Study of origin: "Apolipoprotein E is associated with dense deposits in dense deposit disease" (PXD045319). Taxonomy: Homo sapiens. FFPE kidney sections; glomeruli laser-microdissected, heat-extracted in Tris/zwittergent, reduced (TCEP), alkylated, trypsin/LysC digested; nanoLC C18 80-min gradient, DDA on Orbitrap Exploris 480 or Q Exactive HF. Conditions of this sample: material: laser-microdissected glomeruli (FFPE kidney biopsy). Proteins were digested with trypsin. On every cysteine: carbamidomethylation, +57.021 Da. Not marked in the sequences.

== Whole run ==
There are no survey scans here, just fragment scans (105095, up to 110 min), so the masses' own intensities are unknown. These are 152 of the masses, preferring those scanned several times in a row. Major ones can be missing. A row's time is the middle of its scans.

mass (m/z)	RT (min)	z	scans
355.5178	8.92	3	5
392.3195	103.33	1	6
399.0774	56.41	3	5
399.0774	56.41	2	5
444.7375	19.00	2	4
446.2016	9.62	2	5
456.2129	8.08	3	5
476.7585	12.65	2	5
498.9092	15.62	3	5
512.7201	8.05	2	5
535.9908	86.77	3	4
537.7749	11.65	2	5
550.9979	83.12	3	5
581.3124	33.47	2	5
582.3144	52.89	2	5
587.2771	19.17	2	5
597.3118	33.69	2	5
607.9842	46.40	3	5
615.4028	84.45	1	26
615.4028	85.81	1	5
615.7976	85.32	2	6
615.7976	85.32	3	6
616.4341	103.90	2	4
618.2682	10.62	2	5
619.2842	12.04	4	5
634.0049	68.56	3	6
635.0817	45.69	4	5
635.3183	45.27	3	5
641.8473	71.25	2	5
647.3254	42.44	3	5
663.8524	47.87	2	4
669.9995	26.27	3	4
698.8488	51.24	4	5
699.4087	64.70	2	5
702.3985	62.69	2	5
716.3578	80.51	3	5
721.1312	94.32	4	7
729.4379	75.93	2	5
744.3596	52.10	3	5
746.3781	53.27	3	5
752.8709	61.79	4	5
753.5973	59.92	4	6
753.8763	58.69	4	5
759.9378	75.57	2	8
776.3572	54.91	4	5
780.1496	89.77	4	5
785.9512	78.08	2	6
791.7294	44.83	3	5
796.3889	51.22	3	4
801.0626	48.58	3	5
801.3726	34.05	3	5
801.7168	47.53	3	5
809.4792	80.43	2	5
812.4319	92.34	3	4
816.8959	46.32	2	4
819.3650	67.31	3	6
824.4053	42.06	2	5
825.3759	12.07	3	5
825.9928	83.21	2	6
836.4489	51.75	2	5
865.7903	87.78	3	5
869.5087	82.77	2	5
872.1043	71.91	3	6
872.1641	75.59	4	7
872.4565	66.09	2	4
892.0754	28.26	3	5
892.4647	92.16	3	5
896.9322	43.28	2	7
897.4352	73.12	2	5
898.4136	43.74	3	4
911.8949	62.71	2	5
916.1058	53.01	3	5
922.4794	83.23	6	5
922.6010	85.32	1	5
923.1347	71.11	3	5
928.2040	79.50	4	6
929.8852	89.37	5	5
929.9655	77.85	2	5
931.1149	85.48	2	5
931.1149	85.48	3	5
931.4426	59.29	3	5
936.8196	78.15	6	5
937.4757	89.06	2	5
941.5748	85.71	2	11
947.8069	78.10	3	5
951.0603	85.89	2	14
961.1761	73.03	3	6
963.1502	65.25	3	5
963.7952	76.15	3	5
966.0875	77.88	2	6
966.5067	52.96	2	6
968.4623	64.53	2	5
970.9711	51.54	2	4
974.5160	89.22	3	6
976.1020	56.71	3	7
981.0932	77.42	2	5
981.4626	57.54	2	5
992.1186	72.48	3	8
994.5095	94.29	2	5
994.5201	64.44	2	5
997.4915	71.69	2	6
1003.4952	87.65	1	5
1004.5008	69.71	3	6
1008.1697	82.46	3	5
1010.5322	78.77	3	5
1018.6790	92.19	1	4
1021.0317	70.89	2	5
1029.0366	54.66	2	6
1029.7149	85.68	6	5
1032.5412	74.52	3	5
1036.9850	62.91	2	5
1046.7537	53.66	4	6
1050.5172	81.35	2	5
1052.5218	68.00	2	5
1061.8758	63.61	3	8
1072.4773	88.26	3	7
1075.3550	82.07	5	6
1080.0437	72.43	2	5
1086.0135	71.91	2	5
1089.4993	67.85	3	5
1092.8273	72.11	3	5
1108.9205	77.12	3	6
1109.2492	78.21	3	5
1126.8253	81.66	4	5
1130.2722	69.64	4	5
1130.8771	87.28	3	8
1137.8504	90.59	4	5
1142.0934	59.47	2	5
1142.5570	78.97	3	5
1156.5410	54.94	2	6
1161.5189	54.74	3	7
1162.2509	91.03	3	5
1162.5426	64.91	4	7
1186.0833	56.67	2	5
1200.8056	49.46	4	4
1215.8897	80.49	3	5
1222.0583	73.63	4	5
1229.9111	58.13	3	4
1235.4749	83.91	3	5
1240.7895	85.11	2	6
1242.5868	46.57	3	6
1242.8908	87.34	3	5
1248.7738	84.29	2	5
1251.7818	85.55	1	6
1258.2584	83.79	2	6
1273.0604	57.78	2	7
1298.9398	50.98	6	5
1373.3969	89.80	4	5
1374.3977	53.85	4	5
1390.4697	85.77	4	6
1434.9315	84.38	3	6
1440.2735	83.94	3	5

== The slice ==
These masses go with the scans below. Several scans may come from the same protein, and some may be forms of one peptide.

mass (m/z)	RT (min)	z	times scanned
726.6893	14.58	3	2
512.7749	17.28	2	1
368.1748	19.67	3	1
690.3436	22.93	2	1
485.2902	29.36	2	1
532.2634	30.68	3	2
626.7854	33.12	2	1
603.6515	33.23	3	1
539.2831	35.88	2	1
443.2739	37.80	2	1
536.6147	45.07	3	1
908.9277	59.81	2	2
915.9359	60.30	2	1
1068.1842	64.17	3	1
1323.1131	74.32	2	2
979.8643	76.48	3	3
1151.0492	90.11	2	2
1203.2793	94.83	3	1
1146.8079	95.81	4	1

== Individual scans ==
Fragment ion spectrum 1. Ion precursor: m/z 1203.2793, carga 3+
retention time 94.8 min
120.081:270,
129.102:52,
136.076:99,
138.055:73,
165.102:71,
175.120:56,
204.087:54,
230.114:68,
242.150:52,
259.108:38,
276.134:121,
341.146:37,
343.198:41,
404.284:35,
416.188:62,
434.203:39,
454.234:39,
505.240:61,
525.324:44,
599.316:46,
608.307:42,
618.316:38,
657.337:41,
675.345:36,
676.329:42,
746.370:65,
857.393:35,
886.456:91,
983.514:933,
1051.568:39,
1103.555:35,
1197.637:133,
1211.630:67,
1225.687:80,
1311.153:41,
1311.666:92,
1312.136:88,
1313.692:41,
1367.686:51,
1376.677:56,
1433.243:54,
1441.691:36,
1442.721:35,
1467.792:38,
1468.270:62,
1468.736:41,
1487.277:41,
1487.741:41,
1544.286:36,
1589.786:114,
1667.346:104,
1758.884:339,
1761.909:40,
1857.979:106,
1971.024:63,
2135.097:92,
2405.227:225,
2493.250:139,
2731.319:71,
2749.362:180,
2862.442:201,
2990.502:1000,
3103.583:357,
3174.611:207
Top hit: FQSAAIGALQEASEAYLVGLFEDTNLCAIHAK[Methyl]R
Assignment confidence: 40%
Peak assignments:
120.081:270 <F immonium>,
129.102:52 <n/a>,
136.076:99 <Y immonium>,
138.055:73 <n/a>,
165.102:71 <n/a>,
175.120:56 <y1>,
204.087:54 <n/a>,
230.114:68 <int SAA>,
242.150:52 <int LQ>,
259.108:38 <b2-17>,
276.134:121 <b2>,
341.146:37 <n/a>,
343.198:41 <int SAAI>,
404.284:35 <n/a>,
416.188:62 <b4-18>,
434.203:39 <b4>,
454.234:39 <n/a>,
505.240:61 <b5>,
525.324:44 <y4>,
599.316:46 <n/a>,
608.307:42 <n/a>,
618.316:38 <b6>,
657.337:41 <b7-18>,
675.345:36 <b7>,
676.329:42 <n/a>,
746.370:65 <n/a>,
857.393:35 <n/a>,
886.456:91 <n/a>,
983.514:933 <n/a>,
1051.568:39 <n/a>,
1103.555:35 <n/a>,
1197.637:133 <y10>,
1211.630:67 <n/a>,
1225.687:80 <n/a>,
1311.153:41 <y23^2+>,
1311.666:92 <y23^2+ isotope>,
1312.136:88 <n/a>,
1313.692:41 <n/a>,
1367.686:51 <n/a>,
1376.677:56 <n/a>,
1433.243:54 <n/a>,
1441.691:36 <n/a>,
1442.721:35 <n/a>,
1467.792:38 <n/a>,
1468.270:62 <n/a>,
1468.736:41 <n/a>,
1487.277:41 <n/a>,
1487.741:41 <n/a>,
1544.286:36 <n/a>,
1589.786:114 <n/a>,
1667.346:104 <n/a>,
1758.884:339 <y15>,
1761.909:40 <n/a>,
1857.979:106 <y16>,
1971.024:63 <y17>,
2135.097:92 <n/a>,
2405.227:225 <n/a>,
2493.250:139 <n/a>,
2731.319:71 <y24-18>,
2749.362:180 <y24>,
2862.442:201 <y25>,
2990.502:1000 <y27>,
3103.583:357 <y28>,
3174.611:207 <y29>

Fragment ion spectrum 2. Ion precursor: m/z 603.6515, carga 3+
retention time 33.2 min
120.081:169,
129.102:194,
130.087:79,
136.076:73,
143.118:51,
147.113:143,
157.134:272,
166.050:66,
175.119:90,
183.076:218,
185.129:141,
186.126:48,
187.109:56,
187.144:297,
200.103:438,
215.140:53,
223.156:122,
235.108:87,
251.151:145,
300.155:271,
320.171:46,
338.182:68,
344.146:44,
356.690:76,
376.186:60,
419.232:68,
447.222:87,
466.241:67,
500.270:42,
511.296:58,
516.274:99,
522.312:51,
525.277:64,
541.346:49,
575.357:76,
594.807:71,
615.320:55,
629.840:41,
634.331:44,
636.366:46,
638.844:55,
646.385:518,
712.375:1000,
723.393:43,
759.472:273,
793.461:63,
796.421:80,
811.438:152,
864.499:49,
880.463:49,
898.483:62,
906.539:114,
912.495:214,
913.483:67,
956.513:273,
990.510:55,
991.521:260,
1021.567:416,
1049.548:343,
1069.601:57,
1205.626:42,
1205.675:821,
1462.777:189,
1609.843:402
Top hit: AQFSVAGVHTVPGSPQAR
Assignment confidence: 99%
Peak assignments:
120.081:169 <F immonium>,
129.102:194 <n/a>,
130.087:79 <n/a>,
136.076:73 <n/a>,
143.118:51 <n/a>,
147.113:143 <n/a>,
157.134:272 <n/a>,
166.050:66 <n/a>,
175.119:90 <y1>,
183.076:218 <b2-17>,
185.129:141 <n/a>,
186.126:48 <n/a>,
187.109:56 <n/a>,
187.144:297 <n/a>,
200.103:438 <b2>,
215.140:53 <n/a>,
223.156:122 <n/a>,
235.108:87 <n/a>,
251.151:145 <n/a>,
300.155:271 <n/a>,
320.171:46 <int VHT-18>,
338.182:68 <int VHT>,
344.146:44 <n/a>,
356.690:76 <y7^2+>,
376.186:60 <n/a>,
419.232:68 <n/a>,
447.222:87 <n/a>,
466.241:67 <n/a>,
500.270:42 <n/a>,
511.296:58 <n/a>,
516.274:99 <y10-18^2+>,
522.312:51 <n/a>,
525.277:64 <y10^2+>,
541.346:49 <n/a>,
575.357:76 <n/a>,
594.807:71 <y12-17^2+>,
615.320:55 <y6>,
629.840:41 <y13-18^2+>,
634.331:44 <n/a>,
636.366:46 <n/a>,
638.844:55 <y13^2+>,
646.385:518 <n/a>,
712.375:1000 <y7>,
723.393:43 <n/a>,
759.472:273 <n/a>,
793.461:63 <n/a>,
796.421:80 <y16-18^2+>,
811.438:152 <y8>,
864.499:49 <n/a>,
880.463:49 <n/a>,
898.483:62 <n/a>,
906.539:114 <n/a>,
912.495:214 <y9>,
913.483:67 <n/a>,
956.513:273 <n/a>,
990.510:55 <n/a>,
991.521:260 <n/a>,
1021.567:416 <n/a>,
1049.548:343 <y10>,
1069.601:57 <n/a>,
1205.626:42 <n/a>,
1205.675:821 <n/a>,
1462.777:189 <y15>,
1609.843:402 <y16>

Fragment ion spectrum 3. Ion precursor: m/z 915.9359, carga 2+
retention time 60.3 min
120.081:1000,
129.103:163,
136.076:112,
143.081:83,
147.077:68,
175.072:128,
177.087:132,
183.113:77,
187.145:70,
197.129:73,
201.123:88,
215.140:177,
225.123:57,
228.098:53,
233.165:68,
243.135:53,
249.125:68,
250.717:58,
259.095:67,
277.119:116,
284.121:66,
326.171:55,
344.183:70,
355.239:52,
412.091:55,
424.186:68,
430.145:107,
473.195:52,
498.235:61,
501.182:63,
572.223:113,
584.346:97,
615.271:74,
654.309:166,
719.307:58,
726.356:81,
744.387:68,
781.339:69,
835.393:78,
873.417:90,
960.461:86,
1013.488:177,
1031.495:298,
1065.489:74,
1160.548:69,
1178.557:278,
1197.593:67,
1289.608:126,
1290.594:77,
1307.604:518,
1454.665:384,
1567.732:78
Top hit: ELTEEK[Methyl]ESAFEFLSSA
Assignment confidence: 55%
Competing matches: ELTE[Methyl]EKESAFEFLSSA - 15%; ELTEE[Methyl]KESAFEFLSSA - 15%
The doubt is over which residue is modified.
Peak assignments under the best match:
120.081:1000 <F immonium>,
129.103:163 <n/a>,
136.076:112 <n/a>,
143.081:83 <n/a>,
147.077:68 <int SS-28>,
175.072:128 <int SS>,
177.087:132 <y2>,
183.113:77 <int LS-18>,
187.145:70 <n/a>,
197.129:73 <n/a>,
201.123:88 <int LS>,
215.140:177 <a2>,
225.123:57 <b2-18>,
228.098:53 <n/a>,
233.165:68 <n/a>,
243.135:53 <b2>,
249.125:68 <int FE-28>,
250.717:58 <n/a>,
259.095:67 <int EE>,
277.119:116 <int FE>,
284.121:66 <n/a>,
326.171:55 <b3-18>,
344.183:70 <b3>,
355.239:52 <n/a>,
412.091:55 <n/a>,
424.186:68 <int FEF>,
430.145:107 <n/a>,
473.195:52 <n/a>,
498.235:61 <n/a>,
501.182:63 <n/a>,
572.223:113 <n/a>,
584.346:97 <n/a>,
615.271:74 <n/a>,
654.309:166 <b11^2+>,
719.307:58 <n/a>,
726.356:81 <b6-18>,
744.387:68 <b6>,
781.339:69 <n/a>,
835.393:78 <n/a>,
873.417:90 <b7>,
960.461:86 <b8>,
1013.488:177 <b9-18>,
1031.495:298 <b9>,
1065.489:74 <n/a>,
1160.548:69 <b10-18>,
1178.557:278 <b10>,
1197.593:67 <n/a>,
1289.608:126 <b11-18>,
1290.594:77 <b11-17>,
1307.604:518 <b11>,
1454.665:384 <b12>,
1567.732:78 <b13>

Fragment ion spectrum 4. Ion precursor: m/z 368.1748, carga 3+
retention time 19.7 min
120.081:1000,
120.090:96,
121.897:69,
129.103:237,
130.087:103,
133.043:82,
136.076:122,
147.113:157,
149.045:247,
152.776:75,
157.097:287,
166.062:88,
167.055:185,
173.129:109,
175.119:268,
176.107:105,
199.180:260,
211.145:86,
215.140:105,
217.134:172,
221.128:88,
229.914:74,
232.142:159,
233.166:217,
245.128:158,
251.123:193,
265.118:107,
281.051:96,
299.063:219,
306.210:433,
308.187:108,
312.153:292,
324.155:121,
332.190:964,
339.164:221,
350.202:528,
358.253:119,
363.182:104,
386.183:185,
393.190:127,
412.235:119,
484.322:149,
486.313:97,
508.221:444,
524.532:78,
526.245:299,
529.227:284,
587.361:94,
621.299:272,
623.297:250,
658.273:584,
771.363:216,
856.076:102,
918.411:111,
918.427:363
Top hit: SPFLECHGR
Assignment confidence: 99%
Peak assignments:
120.081:1000 <F immonium>,
120.090:96 <n/a>,
121.897:69 <n/a>,
129.103:237 <n/a>,
130.087:103 <n/a>,
133.043:82 <C(cam) immonium>,
136.076:122 <n/a>,
147.113:157 <n/a>,
149.045:247 <n/a>,
152.776:75 <n/a>,
157.097:287 <a2>,
166.062:88 <n/a>,
167.055:185 <n/a>,
173.129:109 <n/a>,
175.119:268 <y1>,
176.107:105 <n/a>,
199.180:260 <n/a>,
211.145:86 <n/a>,
215.140:105 <n/a>,
217.134:172 <n/a>,
221.128:88 <n/a>,
229.914:74 <n/a>,
232.142:159 <y2>,
233.166:217 <n/a>,
245.128:158 <n/a>,
251.123:193 <n/a>,
265.118:107 <y4^2+>,
281.051:96 <n/a>,
299.063:219 <n/a>,
306.210:433 <n/a>,
308.187:108 <n/a>,
312.153:292 <n/a>,
324.155:121 <n/a>,
332.190:964 <n/a>,
339.164:221 <y8^3+>,
350.202:528 <n/a>,
358.253:119 <n/a>,
363.182:104 <n/a>,
386.183:185 <y6^2+>,
393.190:127 <n/a>,
412.235:119 <n/a>,
484.322:149 <n/a>,
486.313:97 <n/a>,
508.221:444 <n/a>,
524.532:78 <n/a>,
526.245:299 <n/a>,
529.227:284 <y4>,
587.361:94 <n/a>,
621.299:272 <n/a>,
623.297:250 <n/a>,
658.273:584 <y5>,
771.363:216 <y6>,
856.076:102 <n/a>,
918.411:111 <n/a>,
918.427:363 <y7>

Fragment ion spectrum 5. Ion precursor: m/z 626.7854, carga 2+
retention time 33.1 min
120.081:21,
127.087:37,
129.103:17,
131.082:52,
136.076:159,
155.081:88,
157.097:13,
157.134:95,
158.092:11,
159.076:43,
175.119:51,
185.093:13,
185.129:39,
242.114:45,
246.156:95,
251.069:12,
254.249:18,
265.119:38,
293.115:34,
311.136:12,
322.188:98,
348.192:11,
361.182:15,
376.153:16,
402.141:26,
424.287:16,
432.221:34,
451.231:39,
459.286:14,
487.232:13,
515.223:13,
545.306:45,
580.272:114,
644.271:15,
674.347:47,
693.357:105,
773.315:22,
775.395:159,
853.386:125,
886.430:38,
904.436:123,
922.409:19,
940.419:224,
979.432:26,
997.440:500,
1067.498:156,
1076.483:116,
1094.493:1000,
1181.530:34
Top hit: ASPGSCLEEFR
Assignment confidence: 99%
Peak assignments:
120.081:21 <F immonium>,
127.087:37 <int PG-28>,
129.103:17 <n/a>,
131.082:52 <a2>,
136.076:159 <n/a>,
155.081:88 <int PG>,
157.097:13 <int SP-28>,
157.134:95 <n/a>,
158.092:11 <y1-17>,
159.076:43 <b2>,
175.119:51 <y1>,
185.093:13 <int SP>,
185.129:39 <n/a>,
242.114:45 <int SPG>,
246.156:95 <n/a>,
251.069:12 <n/a>,
254.249:18 <n/a>,
265.119:38 <n/a>,
293.115:34 <n/a>,
311.136:12 <n/a>,
322.188:98 <y2>,
348.192:11 <n/a>,
361.182:15 <n/a>,
376.153:16 <n/a>,
402.141:26 <int PGSC>,
424.287:16 <n/a>,
432.221:34 <n/a>,
451.231:39 <y3>,
459.286:14 <n/a>,
487.232:13 <n/a>,
515.223:13 <n/a>,
545.306:45 <n/a>,
580.272:114 <y4>,
644.271:15 <int PGSCLE>,
674.347:47 <n/a>,
693.357:105 <y5>,
773.315:22 <n/a>,
775.395:159 <n/a>,
853.386:125 <y6>,
886.430:38 <n/a>,
904.436:123 <n/a>,
922.409:19 <y7-18>,
940.419:224 <y7>,
979.432:26 <y8-18>,
997.440:500 <y8>,
1067.498:156 <n/a>,
1076.483:116 <y9-18>,
1094.493:1000 <y9>,
1181.530:34 <y10>

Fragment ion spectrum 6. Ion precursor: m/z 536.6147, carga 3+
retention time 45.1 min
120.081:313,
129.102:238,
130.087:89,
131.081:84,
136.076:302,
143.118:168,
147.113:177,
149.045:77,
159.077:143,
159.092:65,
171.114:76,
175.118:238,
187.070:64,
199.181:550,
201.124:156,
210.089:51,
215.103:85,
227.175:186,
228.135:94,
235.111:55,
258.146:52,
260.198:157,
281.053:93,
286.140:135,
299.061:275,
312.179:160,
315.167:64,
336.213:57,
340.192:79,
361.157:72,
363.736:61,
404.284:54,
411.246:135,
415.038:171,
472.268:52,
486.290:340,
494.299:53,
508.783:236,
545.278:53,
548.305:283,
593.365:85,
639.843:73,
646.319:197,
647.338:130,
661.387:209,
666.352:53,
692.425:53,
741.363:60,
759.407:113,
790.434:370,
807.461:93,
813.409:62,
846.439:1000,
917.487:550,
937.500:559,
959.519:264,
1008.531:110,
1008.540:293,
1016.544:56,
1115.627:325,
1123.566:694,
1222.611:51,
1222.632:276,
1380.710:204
Top hit: GGLSAVDAFEIHVHR
Assignment confidence: 99%
Peak assignments:
120.081:313 <F immonium>,
129.102:238 <n/a>,
130.087:89 <n/a>,
131.081:84 <n/a>,
136.076:302 <n/a>,
143.118:168 <n/a>,
147.113:177 <n/a>,
149.045:77 <n/a>,
159.077:143 <n/a>,
159.092:65 <n/a>,
171.114:76 <n/a>,
175.118:238 <y1>,
187.070:64 <n/a>,
199.181:550 <n/a>,
201.124:156 <n/a>,
210.089:51 <n/a>,
215.103:85 <n/a>,
227.175:186 <n/a>,
228.135:94 <b3>,
235.111:55 <n/a>,
258.146:52 <int GLS>,
260.198:157 <n/a>,
281.053:93 <n/a>,
286.140:135 <int AVD>,
299.061:275 <n/a>,
312.179:160 <y2>,
315.167:64 <b4>,
336.213:57 <n/a>,
340.192:79 <n/a>,
361.157:72 <n/a>,
363.736:61 <n/a>,
404.284:54 <n/a>,
411.246:135 <y3>,
415.038:171 <n/a>,
472.268:52 <n/a>,
486.290:340 <n/a>,
494.299:53 <n/a>,
508.783:236 <n/a>,
545.278:53 <n/a>,
548.305:283 <y4>,
593.365:85 <n/a>,
639.843:73 <n/a>,
646.319:197 <n/a>,
647.338:130 <y11^2+>,
661.387:209 <y5>,
666.352:53 <n/a>,
692.425:53 <n/a>,
741.363:60 <n/a>,
759.407:113 <n/a>,
790.434:370 <y6>,
807.461:93 <n/a>,
813.409:62 <n/a>,
846.439:1000 <n/a>,
917.487:550 <n/a>,
937.500:559 <y7>,
959.519:264 <n/a>,
1008.531:110 <n/a>,
1008.540:293 <y8>,
1016.544:56 <n/a>,
1115.627:325 <n/a>,
1123.566:694 <y9>,
1222.611:51 <n/a>,
1222.632:276 <y10>,
1380.710:204 <y12>
Probable co-eluting peptide: ILSLCPEIK [z=2] - y1 147.113, b2 227.175, y2 260.198, y4 486.290, y5 646.319, y6 759.407, y7 846.439, y8 959.519

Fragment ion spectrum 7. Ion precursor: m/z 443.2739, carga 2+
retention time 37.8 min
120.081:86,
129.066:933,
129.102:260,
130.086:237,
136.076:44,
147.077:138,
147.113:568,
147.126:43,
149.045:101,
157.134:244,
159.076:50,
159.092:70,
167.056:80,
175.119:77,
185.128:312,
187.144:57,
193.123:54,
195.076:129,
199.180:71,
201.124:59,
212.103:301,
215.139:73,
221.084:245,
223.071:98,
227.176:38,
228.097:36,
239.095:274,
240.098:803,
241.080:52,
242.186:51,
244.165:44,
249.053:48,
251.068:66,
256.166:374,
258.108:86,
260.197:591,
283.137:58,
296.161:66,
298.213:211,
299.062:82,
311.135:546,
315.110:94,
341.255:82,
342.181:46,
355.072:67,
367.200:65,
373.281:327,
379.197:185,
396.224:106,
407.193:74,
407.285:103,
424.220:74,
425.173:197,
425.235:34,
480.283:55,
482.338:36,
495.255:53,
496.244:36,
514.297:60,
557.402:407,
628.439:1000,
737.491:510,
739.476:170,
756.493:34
Top hit: EQAIALLK
Assignment confidence: 99%
Peak assignments:
120.081:86 <n/a>,
129.066:933 <n/a>,
129.102:260 <y1-18>,
130.086:237 <y1-17>,
136.076:44 <n/a>,
147.077:138 <n/a>,
147.113:568 <y1>,
147.126:43 <n/a>,
149.045:101 <n/a>,
157.134:244 <int AI-28>,
159.076:50 <n/a>,
159.092:70 <n/a>,
167.056:80 <n/a>,
175.119:77 <n/a>,
185.128:312 <int AI>,
187.144:57 <n/a>,
193.123:54 <n/a>,
195.076:129 <n/a>,
199.180:71 <int LL-28>,
201.124:59 <n/a>,
212.103:301 <n/a>,
215.139:73 <n/a>,
221.084:245 <n/a>,
223.071:98 <n/a>,
227.176:38 <int LL>,
228.097:36 <n/a>,
239.095:274 <n/a>,
240.098:803 <b2-18>,
241.080:52 <b2-17>,
242.186:51 <y2-18>,
244.165:44 <n/a>,
249.053:48 <n/a>,
251.068:66 <n/a>,
256.166:374 <int AIA>,
258.108:86 <b2>,
260.197:591 <y2>,
283.137:58 <n/a>,
296.161:66 <n/a>,
298.213:211 <int IAL>,
299.062:82 <n/a>,
311.135:546 <b3-18>,
315.110:94 <n/a>,
341.255:82 <n/a>,
342.181:46 <n/a>,
355.072:67 <n/a>,
367.200:65 <n/a>,
373.281:327 <y3>,
379.197:185 <n/a>,
396.224:106 <n/a>,
407.193:74 <n/a>,
407.285:103 <n/a>,
424.220:74 <b4-18>,
425.173:197 <n/a>,
425.235:34 <n/a>,
480.283:55 <n/a>,
482.338:36 <n/a>,
495.255:53 <b5-18>,
496.244:36 <b5-17>,
514.297:60 <n/a>,
557.402:407 <y5>,
628.439:1000 <y6>,
737.491:510 <n/a>,
739.476:170 <y7-17>,
756.493:34 <y7>

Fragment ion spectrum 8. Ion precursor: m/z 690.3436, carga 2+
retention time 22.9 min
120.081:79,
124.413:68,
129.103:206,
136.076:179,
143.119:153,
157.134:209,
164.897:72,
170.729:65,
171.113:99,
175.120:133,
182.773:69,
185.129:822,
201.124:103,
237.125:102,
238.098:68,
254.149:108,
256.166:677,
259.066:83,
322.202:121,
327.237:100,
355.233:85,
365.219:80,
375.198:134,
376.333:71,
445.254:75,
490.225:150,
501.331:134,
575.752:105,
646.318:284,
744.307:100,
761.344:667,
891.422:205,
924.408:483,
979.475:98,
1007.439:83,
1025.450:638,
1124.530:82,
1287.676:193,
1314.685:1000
Top hit: LAAVTYN[Deamidated]GVDNNK
Assignment confidence: 99%
Peak assignments:
120.081:79 <n/a>,
124.413:68 <n/a>,
129.103:206 <y1-18>,
136.076:179 <Y immonium>,
143.119:153 <int AV-28>,
157.134:209 <a2>,
164.897:72 <n/a>,
170.729:65 <n/a>,
171.113:99 <int AV>,
175.120:133 <n/a>,
182.773:69 <n/a>,
185.129:822 <b2>,
201.124:103 <int VT>,
237.125:102 <n/a>,
238.098:68 <n/a>,
254.149:108 <n/a>,
256.166:677 <b3>,
259.066:83 <n/a>,
322.202:121 <n/a>,
327.237:100 <a4>,
355.233:85 <b4>,
365.219:80 <n/a>,
375.198:134 <y3>,
376.333:71 <n/a>,
445.254:75 <n/a>,
490.225:150 <y4>,
501.331:134 <n/a>,
575.752:105 <n/a>,
646.318:284 <y6>,
744.307:100 <y7-17>,
761.344:667 <y7>,
891.422:205 <n/a>,
924.408:483 <y8>,
979.475:98 <n/a>,
1007.439:83 <y9-18>,
1025.450:638 <y9>,
1124.530:82 <y10>,
1287.676:193 <n/a>,
1314.685:1000 <n/a>

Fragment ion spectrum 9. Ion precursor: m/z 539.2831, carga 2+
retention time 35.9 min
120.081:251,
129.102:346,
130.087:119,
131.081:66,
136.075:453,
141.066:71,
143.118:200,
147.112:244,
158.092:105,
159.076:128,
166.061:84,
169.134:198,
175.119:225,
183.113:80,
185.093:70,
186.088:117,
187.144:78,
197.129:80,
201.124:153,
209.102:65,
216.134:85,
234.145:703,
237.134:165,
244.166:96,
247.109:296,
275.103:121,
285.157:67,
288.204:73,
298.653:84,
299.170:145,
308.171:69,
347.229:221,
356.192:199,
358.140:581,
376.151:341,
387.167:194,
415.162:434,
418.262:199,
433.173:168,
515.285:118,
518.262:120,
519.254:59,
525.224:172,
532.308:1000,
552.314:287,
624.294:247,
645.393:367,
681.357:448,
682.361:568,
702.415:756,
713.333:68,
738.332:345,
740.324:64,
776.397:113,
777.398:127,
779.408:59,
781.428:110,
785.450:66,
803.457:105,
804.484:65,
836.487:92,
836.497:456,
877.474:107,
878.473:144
Top hit: [Gln->pyro-Glu]-QYTGINAISK
Assignment confidence: 99%
Peak assignments:
120.081:251 <n/a>,
129.102:346 <y1-18>,
130.087:119 <y1-17>,
131.081:66 <int TG-28>,
136.075:453 <Y immonium>,
141.066:71 <int TG-18>,
143.118:200 <n/a>,
147.112:244 <y1>,
158.092:105 <int NA-28>,
159.076:128 <int TG>,
166.061:84 <n/a>,
169.134:198 <n/a>,
175.119:225 <n/a>,
183.113:80 <int IS-18>,
185.093:70 <n/a>,
186.088:117 <int NA>,
187.144:78 <n/a>,
197.129:80 <n/a>,
201.124:153 <int IS>,
209.102:65 <n/a>,
216.134:85 <y2-18>,
234.145:703 <y2>,
237.134:165 <n/a>,
244.166:96 <n/a>,
247.109:296 <a2>,
275.103:121 <b2>,
285.157:67 <int GIN>,
288.204:73 <n/a>,
298.653:84 <n/a>,
299.170:145 <int INA>,
308.171:69 <n/a>,
347.229:221 <y3>,
356.192:199 <int GINA>,
358.140:581 <b3-18>,
376.151:341 <b3>,
387.167:194 <n/a>,
415.162:434 <b4-18>,
418.262:199 <y4>,
433.173:168 <b4>,
515.285:118 <y5-17>,
518.262:120 <n/a>,
519.254:59 <n/a>,
525.224:172 <n/a>,
532.308:1000 <y5>,
552.314:287 <n/a>,
624.294:247 <n/a>,
645.393:367 <y6>,
681.357:448 <n/a>,
682.361:568 <n/a>,
702.415:756 <y7>,
713.333:68 <b7-18>,
738.332:345 <n/a>,
740.324:64 <n/a>,
776.397:113 <n/a>,
777.398:127 <n/a>,
779.408:59 <n/a>,
781.428:110 <n/a>,
785.450:66 <y8-18>,
803.457:105 <y8>,
804.484:65 <n/a>,
836.487:92 <n/a>,
836.497:456 <n/a>,
877.474:107 <n/a>,
878.473:144 <n/a>

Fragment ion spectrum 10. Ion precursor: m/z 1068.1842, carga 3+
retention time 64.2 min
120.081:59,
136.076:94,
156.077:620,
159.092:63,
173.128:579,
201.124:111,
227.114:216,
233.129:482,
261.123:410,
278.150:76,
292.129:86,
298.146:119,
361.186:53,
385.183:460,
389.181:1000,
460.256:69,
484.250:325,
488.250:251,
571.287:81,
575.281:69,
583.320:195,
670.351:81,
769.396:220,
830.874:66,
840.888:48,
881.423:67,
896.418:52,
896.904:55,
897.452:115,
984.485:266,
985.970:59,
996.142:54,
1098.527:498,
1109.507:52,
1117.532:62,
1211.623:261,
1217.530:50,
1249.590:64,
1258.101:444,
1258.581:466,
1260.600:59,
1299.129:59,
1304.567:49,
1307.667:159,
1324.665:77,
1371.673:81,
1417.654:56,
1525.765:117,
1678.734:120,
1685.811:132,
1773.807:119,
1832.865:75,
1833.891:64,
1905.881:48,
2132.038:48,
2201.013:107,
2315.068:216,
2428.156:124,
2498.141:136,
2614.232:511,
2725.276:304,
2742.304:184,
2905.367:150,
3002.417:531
Top hit: unknown

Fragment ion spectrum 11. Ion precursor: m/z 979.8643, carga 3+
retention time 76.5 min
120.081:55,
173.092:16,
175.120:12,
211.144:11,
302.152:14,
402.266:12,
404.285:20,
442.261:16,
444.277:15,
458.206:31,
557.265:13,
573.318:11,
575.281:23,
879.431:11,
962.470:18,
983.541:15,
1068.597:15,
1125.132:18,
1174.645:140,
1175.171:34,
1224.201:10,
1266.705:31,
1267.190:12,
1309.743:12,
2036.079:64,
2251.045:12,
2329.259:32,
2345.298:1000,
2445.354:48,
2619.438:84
Top hit: AVMREDLFIVSKVWPTFFERPLVR isolated at M+2
Assignment confidence: 60%
Peak assignments:
120.081:55 <F immonium>,
173.092:16 <n/a>,
175.120:12 <y1>,
211.144:11 <n/a>,
302.152:14 <b3>,
402.266:12 <n/a>,
404.285:20 <n/a>,
442.261:16 <n/a>,
444.277:15 <n/a>,
458.206:31 <n/a>,
557.265:13 <n/a>,
573.318:11 <n/a>,
575.281:23 <n/a>,
879.431:11 <n/a>,
962.470:18 <b8>,
983.541:15 <n/a>,
1068.597:15 <n/a>,
1125.132:18 <n/a>,
1174.645:140 <b10>,
1175.171:34 <y19^2+>,
1224.201:10 <n/a>,
1266.705:31 <n/a>,
1267.190:12 <n/a>,
1309.743:12 <n/a>,
2036.079:64 <n/a>,
2251.045:12 <n/a>,
2329.259:32 <n/a>,
2345.298:1000 <n/a>,
2445.354:48 <n/a>,
2619.438:84 <n/a>

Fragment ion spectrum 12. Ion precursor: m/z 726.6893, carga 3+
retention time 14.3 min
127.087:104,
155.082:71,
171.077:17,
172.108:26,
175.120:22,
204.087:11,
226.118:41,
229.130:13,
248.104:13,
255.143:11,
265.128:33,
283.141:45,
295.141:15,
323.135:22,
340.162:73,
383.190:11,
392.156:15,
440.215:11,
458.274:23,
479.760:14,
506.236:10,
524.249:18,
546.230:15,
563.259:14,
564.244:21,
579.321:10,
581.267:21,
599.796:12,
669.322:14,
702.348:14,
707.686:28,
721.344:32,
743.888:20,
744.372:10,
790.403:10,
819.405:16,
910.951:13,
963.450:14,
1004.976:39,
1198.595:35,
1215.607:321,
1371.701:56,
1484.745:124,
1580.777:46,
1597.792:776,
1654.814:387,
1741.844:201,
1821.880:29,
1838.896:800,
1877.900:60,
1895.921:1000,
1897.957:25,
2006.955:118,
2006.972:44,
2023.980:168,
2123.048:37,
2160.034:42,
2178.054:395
Top hit: GPQGPSGP[Oxidation]P[Oxidation]GVP[Oxidation]GSP[Oxidation]GSSRP[Oxidation]GLR
Assignment confidence: 75%
Peak assignments:
127.087:104 <a2>,
155.082:71 <b2>,
171.077:17 <int GP[Oxidation]>,
172.108:26 <n/a>,
175.120:22 <y1>,
204.087:11 <n/a>,
226.118:41 <int PQ>,
229.130:13 <n/a>,
248.104:13 <n/a>,
255.143:11 <a3>,
265.128:33 <b3-18>,
283.141:45 <b3>,
295.141:15 <n/a>,
323.135:22 <b4-17>,
340.162:73 <b4>,
383.190:11 <int P[Oxidation]P[Oxidation]GV>,
392.156:15 <n/a>,
440.215:11 <int P[Oxidation]GVP[Oxidation]G>,
458.274:23 <y4>,
479.760:14 <y9^2+>,
506.236:10 <b6-18>,
524.249:18 <b6>,
546.230:15 <n/a>,
563.259:14 <b7-18>,
564.244:21 <b7-17>,
579.321:10 <n/a>,
581.267:21 <b7>,
599.796:12 <y12-17^2+>,
669.322:14 <n/a>,
702.348:14 <n/a>,
707.686:28 <y22^3+>,
721.344:32 <n/a>,
743.888:20 <n/a>,
744.372:10 <n/a>,
790.403:10 <y16-18^2+>,
819.405:16 <y17-17^2+>,
910.951:13 <y19-18^2+>,
963.450:14 <b11>,
1004.976:39 <n/a>,
1198.595:35 <n/a>,
1215.607:321 <y12>,
1371.701:56 <y14>,
1484.745:124 <y15>,
1580.777:46 <y16-17>,
1597.792:776 <y16>,
1654.814:387 <y17>,
1741.844:201 <y18>,
1821.880:29 <y19-17>,
1838.896:800 <y19>,
1877.900:60 <y20-18>,
1895.921:1000 <y20>,
1897.957:25 <n/a>,
2006.955:118 <y21-17>,
2006.972:44 <n/a>,
2023.980:168 <y21>,
2123.048:37 <n/a>,
2160.034:42 <n/a>,
2178.054:395 <precursor>

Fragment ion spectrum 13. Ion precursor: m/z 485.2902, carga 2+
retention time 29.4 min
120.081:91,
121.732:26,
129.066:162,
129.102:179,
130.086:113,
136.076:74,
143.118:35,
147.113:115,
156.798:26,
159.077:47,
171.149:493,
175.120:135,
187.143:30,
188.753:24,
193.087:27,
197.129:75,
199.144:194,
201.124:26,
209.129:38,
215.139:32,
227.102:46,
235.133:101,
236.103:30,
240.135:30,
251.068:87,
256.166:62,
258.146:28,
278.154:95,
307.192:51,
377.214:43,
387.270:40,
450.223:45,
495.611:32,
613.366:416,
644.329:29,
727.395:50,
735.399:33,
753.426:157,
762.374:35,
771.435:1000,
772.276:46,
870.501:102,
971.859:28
Top hit: VVGTPEVLR
Assignment confidence: 99%
Peak assignments:
120.081:91 <n/a>,
121.732:26 <n/a>,
129.066:162 <n/a>,
129.102:179 <n/a>,
130.086:113 <n/a>,
136.076:74 <n/a>,
143.118:35 <n/a>,
147.113:115 <n/a>,
156.798:26 <n/a>,
159.077:47 <int GT>,
171.149:493 <a2>,
175.120:135 <y1>,
187.143:30 <n/a>,
188.753:24 <n/a>,
193.087:27 <n/a>,
197.129:75 <n/a>,
199.144:194 <b2>,
201.124:26 <n/a>,
209.129:38 <n/a>,
215.139:32 <n/a>,
227.102:46 <int PE>,
235.133:101 <n/a>,
236.103:30 <n/a>,
240.135:30 <int VGT-18>,
251.068:87 <n/a>,
256.166:62 <b3>,
258.146:28 <int VGT>,
278.154:95 <n/a>,
307.192:51 <y5^2+>,
377.214:43 <y7-18^2+>,
387.270:40 <y3>,
450.223:45 <n/a>,
495.611:32 <n/a>,
613.366:416 <y5>,
644.329:29 <n/a>,
727.395:50 <n/a>,
735.399:33 <n/a>,
753.426:157 <y7-18>,
762.374:35 <n/a>,
771.435:1000 <y7>,
772.276:46 <n/a>,
870.501:102 <y8>,
971.859:28 <n/a>

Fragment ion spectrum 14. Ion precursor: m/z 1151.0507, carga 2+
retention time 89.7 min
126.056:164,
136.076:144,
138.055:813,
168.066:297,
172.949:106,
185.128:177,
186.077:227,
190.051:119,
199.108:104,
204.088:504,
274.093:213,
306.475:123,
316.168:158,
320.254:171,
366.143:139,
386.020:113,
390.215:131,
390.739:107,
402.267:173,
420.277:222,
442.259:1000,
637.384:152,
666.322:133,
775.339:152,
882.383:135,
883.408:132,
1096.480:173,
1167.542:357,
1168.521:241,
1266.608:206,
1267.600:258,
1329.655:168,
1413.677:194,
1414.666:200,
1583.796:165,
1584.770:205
Top hit: ALMLCEGLFVADVTDFEGWK
Assignment confidence: 99%
Peak assignments:
126.056:164 <n/a>,
136.076:144 <n/a>,
138.055:813 <n/a>,
168.066:297 <n/a>,
172.949:106 <n/a>,
185.128:177 <b2>,
186.077:227 <n/a>,
190.051:119 <n/a>,
199.108:104 <n/a>,
204.088:504 <n/a>,
274.093:213 <n/a>,
306.475:123 <n/a>,
316.168:158 <b3>,
320.254:171 <n/a>,
366.143:139 <n/a>,
386.020:113 <n/a>,
390.215:131 <y3>,
390.739:107 <n/a>,
402.267:173 <n/a>,
420.277:222 <n/a>,
442.259:1000 <n/a>,
637.384:152 <n/a>,
666.322:133 <y5>,
775.339:152 <b7>,
882.383:135 <y7>,
883.408:132 <n/a>,
1096.480:173 <y9>,
1167.542:357 <y10>,
1168.521:241 <n/a>,
1266.608:206 <y11>,
1267.600:258 <n/a>,
1329.655:168 <n/a>,
1413.677:194 <y12>,
1414.666:200 <n/a>,
1583.796:165 <y14>,
1584.770:205 <n/a>

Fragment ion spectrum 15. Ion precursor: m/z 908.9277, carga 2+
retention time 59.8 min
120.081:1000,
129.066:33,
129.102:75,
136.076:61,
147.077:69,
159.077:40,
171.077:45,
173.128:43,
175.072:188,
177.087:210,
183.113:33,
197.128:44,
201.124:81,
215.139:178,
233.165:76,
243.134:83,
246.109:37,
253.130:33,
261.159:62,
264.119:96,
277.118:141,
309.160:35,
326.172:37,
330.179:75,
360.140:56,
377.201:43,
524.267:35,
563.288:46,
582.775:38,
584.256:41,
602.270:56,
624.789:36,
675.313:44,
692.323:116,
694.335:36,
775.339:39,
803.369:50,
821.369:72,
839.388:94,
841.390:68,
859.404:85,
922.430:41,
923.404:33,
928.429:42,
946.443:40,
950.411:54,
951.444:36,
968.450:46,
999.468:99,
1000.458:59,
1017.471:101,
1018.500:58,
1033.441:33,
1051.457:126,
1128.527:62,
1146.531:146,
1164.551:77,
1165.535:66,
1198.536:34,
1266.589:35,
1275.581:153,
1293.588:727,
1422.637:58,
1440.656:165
Top hit: ELTEEKESAFEFLSSA
Assignment confidence: 99%
Peak assignments:
120.081:1000 <F immonium>,
129.066:33 <n/a>,
129.102:75 <n/a>,
136.076:61 <n/a>,
147.077:69 <int SS-28>,
159.077:40 <y2-18>,
171.077:45 <n/a>,
173.128:43 <int LS-28>,
175.072:188 <int SS>,
177.087:210 <y2>,
183.113:33 <int LS-18>,
197.128:44 <n/a>,
201.124:81 <int LS>,
215.139:178 <a2>,
233.165:76 <int FL-28>,
243.134:83 <b2>,
246.109:37 <y3-18>,
253.130:33 <n/a>,
261.159:62 <int FL>,
264.119:96 <y3>,
277.118:141 <int FE>,
309.160:35 <n/a>,
326.172:37 <b3-18>,
330.179:75 <n/a>,
360.140:56 <int TEE>,
377.201:43 <y4>,
524.267:35 <y5>,
563.288:46 <n/a>,
582.775:38 <b10^2+>,
584.256:41 <b5-18>,
602.270:56 <b5>,
624.789:36 <n/a>,
675.313:44 <n/a>,
692.323:116 <n/a>,
694.335:36 <n/a>,
775.339:39 <n/a>,
803.369:50 <n/a>,
821.369:72 <n/a>,
839.388:94 <n/a>,
841.390:68 <b7-18>,
859.404:85 <b7>,
922.430:41 <n/a>,
923.404:33 <n/a>,
928.429:42 <b8-18>,
946.443:40 <b8>,
950.411:54 <n/a>,
951.444:36 <n/a>,
968.450:46 <n/a>,
999.468:99 <b9-18>,
1000.458:59 <b9-17>,
1017.471:101 <b9>,
1018.500:58 <n/a>,
1033.441:33 <n/a>,
1051.457:126 <n/a>,
1128.527:62 <n/a>,
1146.531:146 <b10-18>,
1164.551:77 <b10>,
1165.535:66 <n/a>,
1198.536:34 <n/a>,
1266.589:35 <n/a>,
1275.581:153 <b11-18>,
1293.588:727 <b11>,
1422.637:58 <b12-18>,
1440.656:165 <b12>

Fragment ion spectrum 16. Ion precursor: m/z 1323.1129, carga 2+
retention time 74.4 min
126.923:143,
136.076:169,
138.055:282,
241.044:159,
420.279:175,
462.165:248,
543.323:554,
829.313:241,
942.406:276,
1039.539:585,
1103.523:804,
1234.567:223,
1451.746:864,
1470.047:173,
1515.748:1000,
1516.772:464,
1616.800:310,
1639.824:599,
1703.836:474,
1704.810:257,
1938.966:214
Top hit: NDYSYWLSTPALMPMNM[Oxidation]APITGR
Assignment confidence: 50%
Competing matches: NDYSYWLSTPALMPM[Oxidation]NMAPITGR - 40%
The doubt is over which residue is modified.
Peak assignments under the best match:
126.923:143 <n/a>,
136.076:169 <Y immonium>,
138.055:282 <n/a>,
241.044:159 <n/a>,
420.279:175 <n/a>,
462.165:248 <b4-18>,
543.323:554 <y5>,
829.313:241 <b6>,
942.406:276 <b7>,
1039.539:585 <y10-64>,
1103.523:804 <y10>,
1234.567:223 <y11>,
1451.746:864 <y14-64>,
1470.047:173 <n/a>,
1515.748:1000 <y14>,
1516.772:464 <n/a>,
1616.800:310 <y15>,
1639.824:599 <y16-64>,
1703.836:474 <y16>,
1704.810:257 <n/a>,
1938.966:214 <n/a>

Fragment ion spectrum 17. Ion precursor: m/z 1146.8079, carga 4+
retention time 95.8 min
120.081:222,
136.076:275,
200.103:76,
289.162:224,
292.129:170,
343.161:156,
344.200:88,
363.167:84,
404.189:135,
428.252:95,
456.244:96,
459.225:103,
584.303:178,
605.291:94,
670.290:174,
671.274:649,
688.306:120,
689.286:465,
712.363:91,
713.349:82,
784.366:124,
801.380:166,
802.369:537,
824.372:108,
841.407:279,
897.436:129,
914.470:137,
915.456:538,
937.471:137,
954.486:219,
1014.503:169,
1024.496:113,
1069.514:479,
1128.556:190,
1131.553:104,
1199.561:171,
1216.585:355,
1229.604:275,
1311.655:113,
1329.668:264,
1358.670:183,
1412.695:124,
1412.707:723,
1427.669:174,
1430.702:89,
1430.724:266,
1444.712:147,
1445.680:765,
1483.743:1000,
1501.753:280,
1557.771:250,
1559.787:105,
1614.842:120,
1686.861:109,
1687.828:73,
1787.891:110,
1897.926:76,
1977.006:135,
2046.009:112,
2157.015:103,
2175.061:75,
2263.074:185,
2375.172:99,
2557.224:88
Top hit: not identified

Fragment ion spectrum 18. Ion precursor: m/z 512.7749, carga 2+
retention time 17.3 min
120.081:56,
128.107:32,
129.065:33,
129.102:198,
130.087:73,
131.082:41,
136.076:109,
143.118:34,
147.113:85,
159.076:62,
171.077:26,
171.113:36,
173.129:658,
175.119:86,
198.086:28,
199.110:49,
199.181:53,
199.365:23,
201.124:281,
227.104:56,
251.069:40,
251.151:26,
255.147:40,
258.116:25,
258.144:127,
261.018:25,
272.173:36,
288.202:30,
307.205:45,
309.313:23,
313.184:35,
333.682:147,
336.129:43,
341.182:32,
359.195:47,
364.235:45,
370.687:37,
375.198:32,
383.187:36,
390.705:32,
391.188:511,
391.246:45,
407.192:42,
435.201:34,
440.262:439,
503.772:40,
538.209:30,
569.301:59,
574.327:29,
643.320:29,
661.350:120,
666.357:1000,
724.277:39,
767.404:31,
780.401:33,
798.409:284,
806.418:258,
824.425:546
Top hit: SLGTPEPAPR
Assignment confidence: 99%
Peak assignments:
120.081:56 <n/a>,
128.107:32 <n/a>,
129.065:33 <n/a>,
129.102:198 <n/a>,
130.087:73 <n/a>,
131.082:41 <int GT-28>,
136.076:109 <n/a>,
143.118:34 <int LG-28>,
147.113:85 <n/a>,
159.076:62 <int GT>,
171.077:26 <n/a>,
171.113:36 <int LG>,
173.129:658 <a2>,
175.119:86 <y1>,
198.086:28 <n/a>,
199.110:49 <int TP>,
199.181:53 <n/a>,
199.365:23 <n/a>,
201.124:281 <b2>,
227.104:56 <int PE>,
251.069:40 <n/a>,
251.151:26 <n/a>,
255.147:40 <y2-17>,
258.116:25 <n/a>,
258.144:127 <b3>,
261.018:25 <n/a>,
272.173:36 <y2>,
288.202:30 <n/a>,
307.205:45 <n/a>,
309.313:23 <n/a>,
313.184:35 <n/a>,
333.682:147 <y6^2+>,
336.129:43 <n/a>,
341.182:32 <b4-18>,
359.195:47 <b4>,
364.235:45 <n/a>,
370.687:37 <n/a>,
375.198:32 <y7-18^2+>,
383.187:36 <n/a>,
390.705:32 <n/a>,
391.188:511 <n/a>,
391.246:45 <n/a>,
407.192:42 <n/a>,
435.201:34 <n/a>,
440.262:439 <y4>,
503.772:40 <precursor-18^2+>,
538.209:30 <n/a>,
569.301:59 <y5>,
574.327:29 <n/a>,
643.320:29 <n/a>,
661.350:120 <n/a>,
666.357:1000 <y6>,
724.277:39 <n/a>,
767.404:31 <y7>,
780.401:33 <n/a>,
798.409:284 <n/a>,
806.418:258 <y8-18>,
824.425:546 <y8>

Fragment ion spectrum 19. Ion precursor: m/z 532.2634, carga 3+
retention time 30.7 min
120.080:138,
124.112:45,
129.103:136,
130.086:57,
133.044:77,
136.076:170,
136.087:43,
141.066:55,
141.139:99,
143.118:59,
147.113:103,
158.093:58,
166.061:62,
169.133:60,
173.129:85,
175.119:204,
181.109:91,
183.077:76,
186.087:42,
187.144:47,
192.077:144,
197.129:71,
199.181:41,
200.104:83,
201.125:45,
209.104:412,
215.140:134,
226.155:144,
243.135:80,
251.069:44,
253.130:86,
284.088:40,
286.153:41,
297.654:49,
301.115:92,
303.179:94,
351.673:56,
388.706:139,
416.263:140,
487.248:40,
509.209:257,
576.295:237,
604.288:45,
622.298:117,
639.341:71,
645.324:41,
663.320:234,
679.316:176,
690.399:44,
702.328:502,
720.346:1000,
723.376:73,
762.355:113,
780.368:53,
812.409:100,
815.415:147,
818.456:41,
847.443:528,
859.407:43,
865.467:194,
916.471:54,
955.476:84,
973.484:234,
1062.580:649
Top hit: unknown

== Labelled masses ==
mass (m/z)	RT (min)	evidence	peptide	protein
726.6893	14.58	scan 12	GPQGPSGP[Oxidation]P[Oxidation]GVP[Oxidation]GSP[Oxidation]GSSRP[Oxidation]GLR (uncertain)	COL4A3, if the peptide is right
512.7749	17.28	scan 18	SLGTPEPAPR	TNS1
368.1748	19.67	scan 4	SPFLECHGR	COL4A3
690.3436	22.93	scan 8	LAAVTYN[Deamidated]GVDNNK	SEPTIN7
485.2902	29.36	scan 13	VVGTPEVLR	EHD2
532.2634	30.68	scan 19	unknown	-
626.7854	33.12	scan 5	ASPGSCLEEFR	COL4A3 (or a close relative)
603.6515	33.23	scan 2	AQFSVAGVHTVPGSPQAR	TNS1
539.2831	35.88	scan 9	[Gln->pyro-Glu]-QYTGINAISK	ACTR3
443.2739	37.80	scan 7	EQAIALLK	TNS1
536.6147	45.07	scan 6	GGLSAVDAFEIHVHR	DAG1
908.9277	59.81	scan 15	ELTEEKESAFEFLSSA	MDH1
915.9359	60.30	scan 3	ELTEEK[Methyl]ESAFEFLSSA (site uncertain)	MDH1
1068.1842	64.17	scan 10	unknown	-
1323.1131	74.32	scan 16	NDYSYWLSTPALMPMNM[Oxidation]APITGR (site uncertain)	COL4A3
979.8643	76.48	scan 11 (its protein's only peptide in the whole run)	AVMREDLFIVSKVWPTFFERPLVR isolated at M+2 (uncertain)	AKR1B15, if the peptide is right (rests on one peptide)
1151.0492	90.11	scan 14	ALMLCEGLFVADVTDFEGWK	LGALS3BP
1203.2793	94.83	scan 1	FQSAAIGALQEASEAYLVGLFEDTNLCAIHAK[Methyl]R (only a guess)	H3-3A, if the peptide is right
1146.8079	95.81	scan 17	unknown	-

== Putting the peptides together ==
- Scans 2, 7 and 18: 3 peptides of Tensin-1 (TNS1, Q9HBL0). These scans cover residues 897-906, 1268-1285 and 1575-1582 of its 1839 residues.
- Scans 4, 5 and 16: 3 peptides of Collagen alpha-3(IV) chain (COL4A3, Q01955). These scans cover residues 1517-1539, 1599-1609 and 1611-1619 of its 1670 residues. 1 of the peptides could also come from a close relative. Scan 12 may belong here too.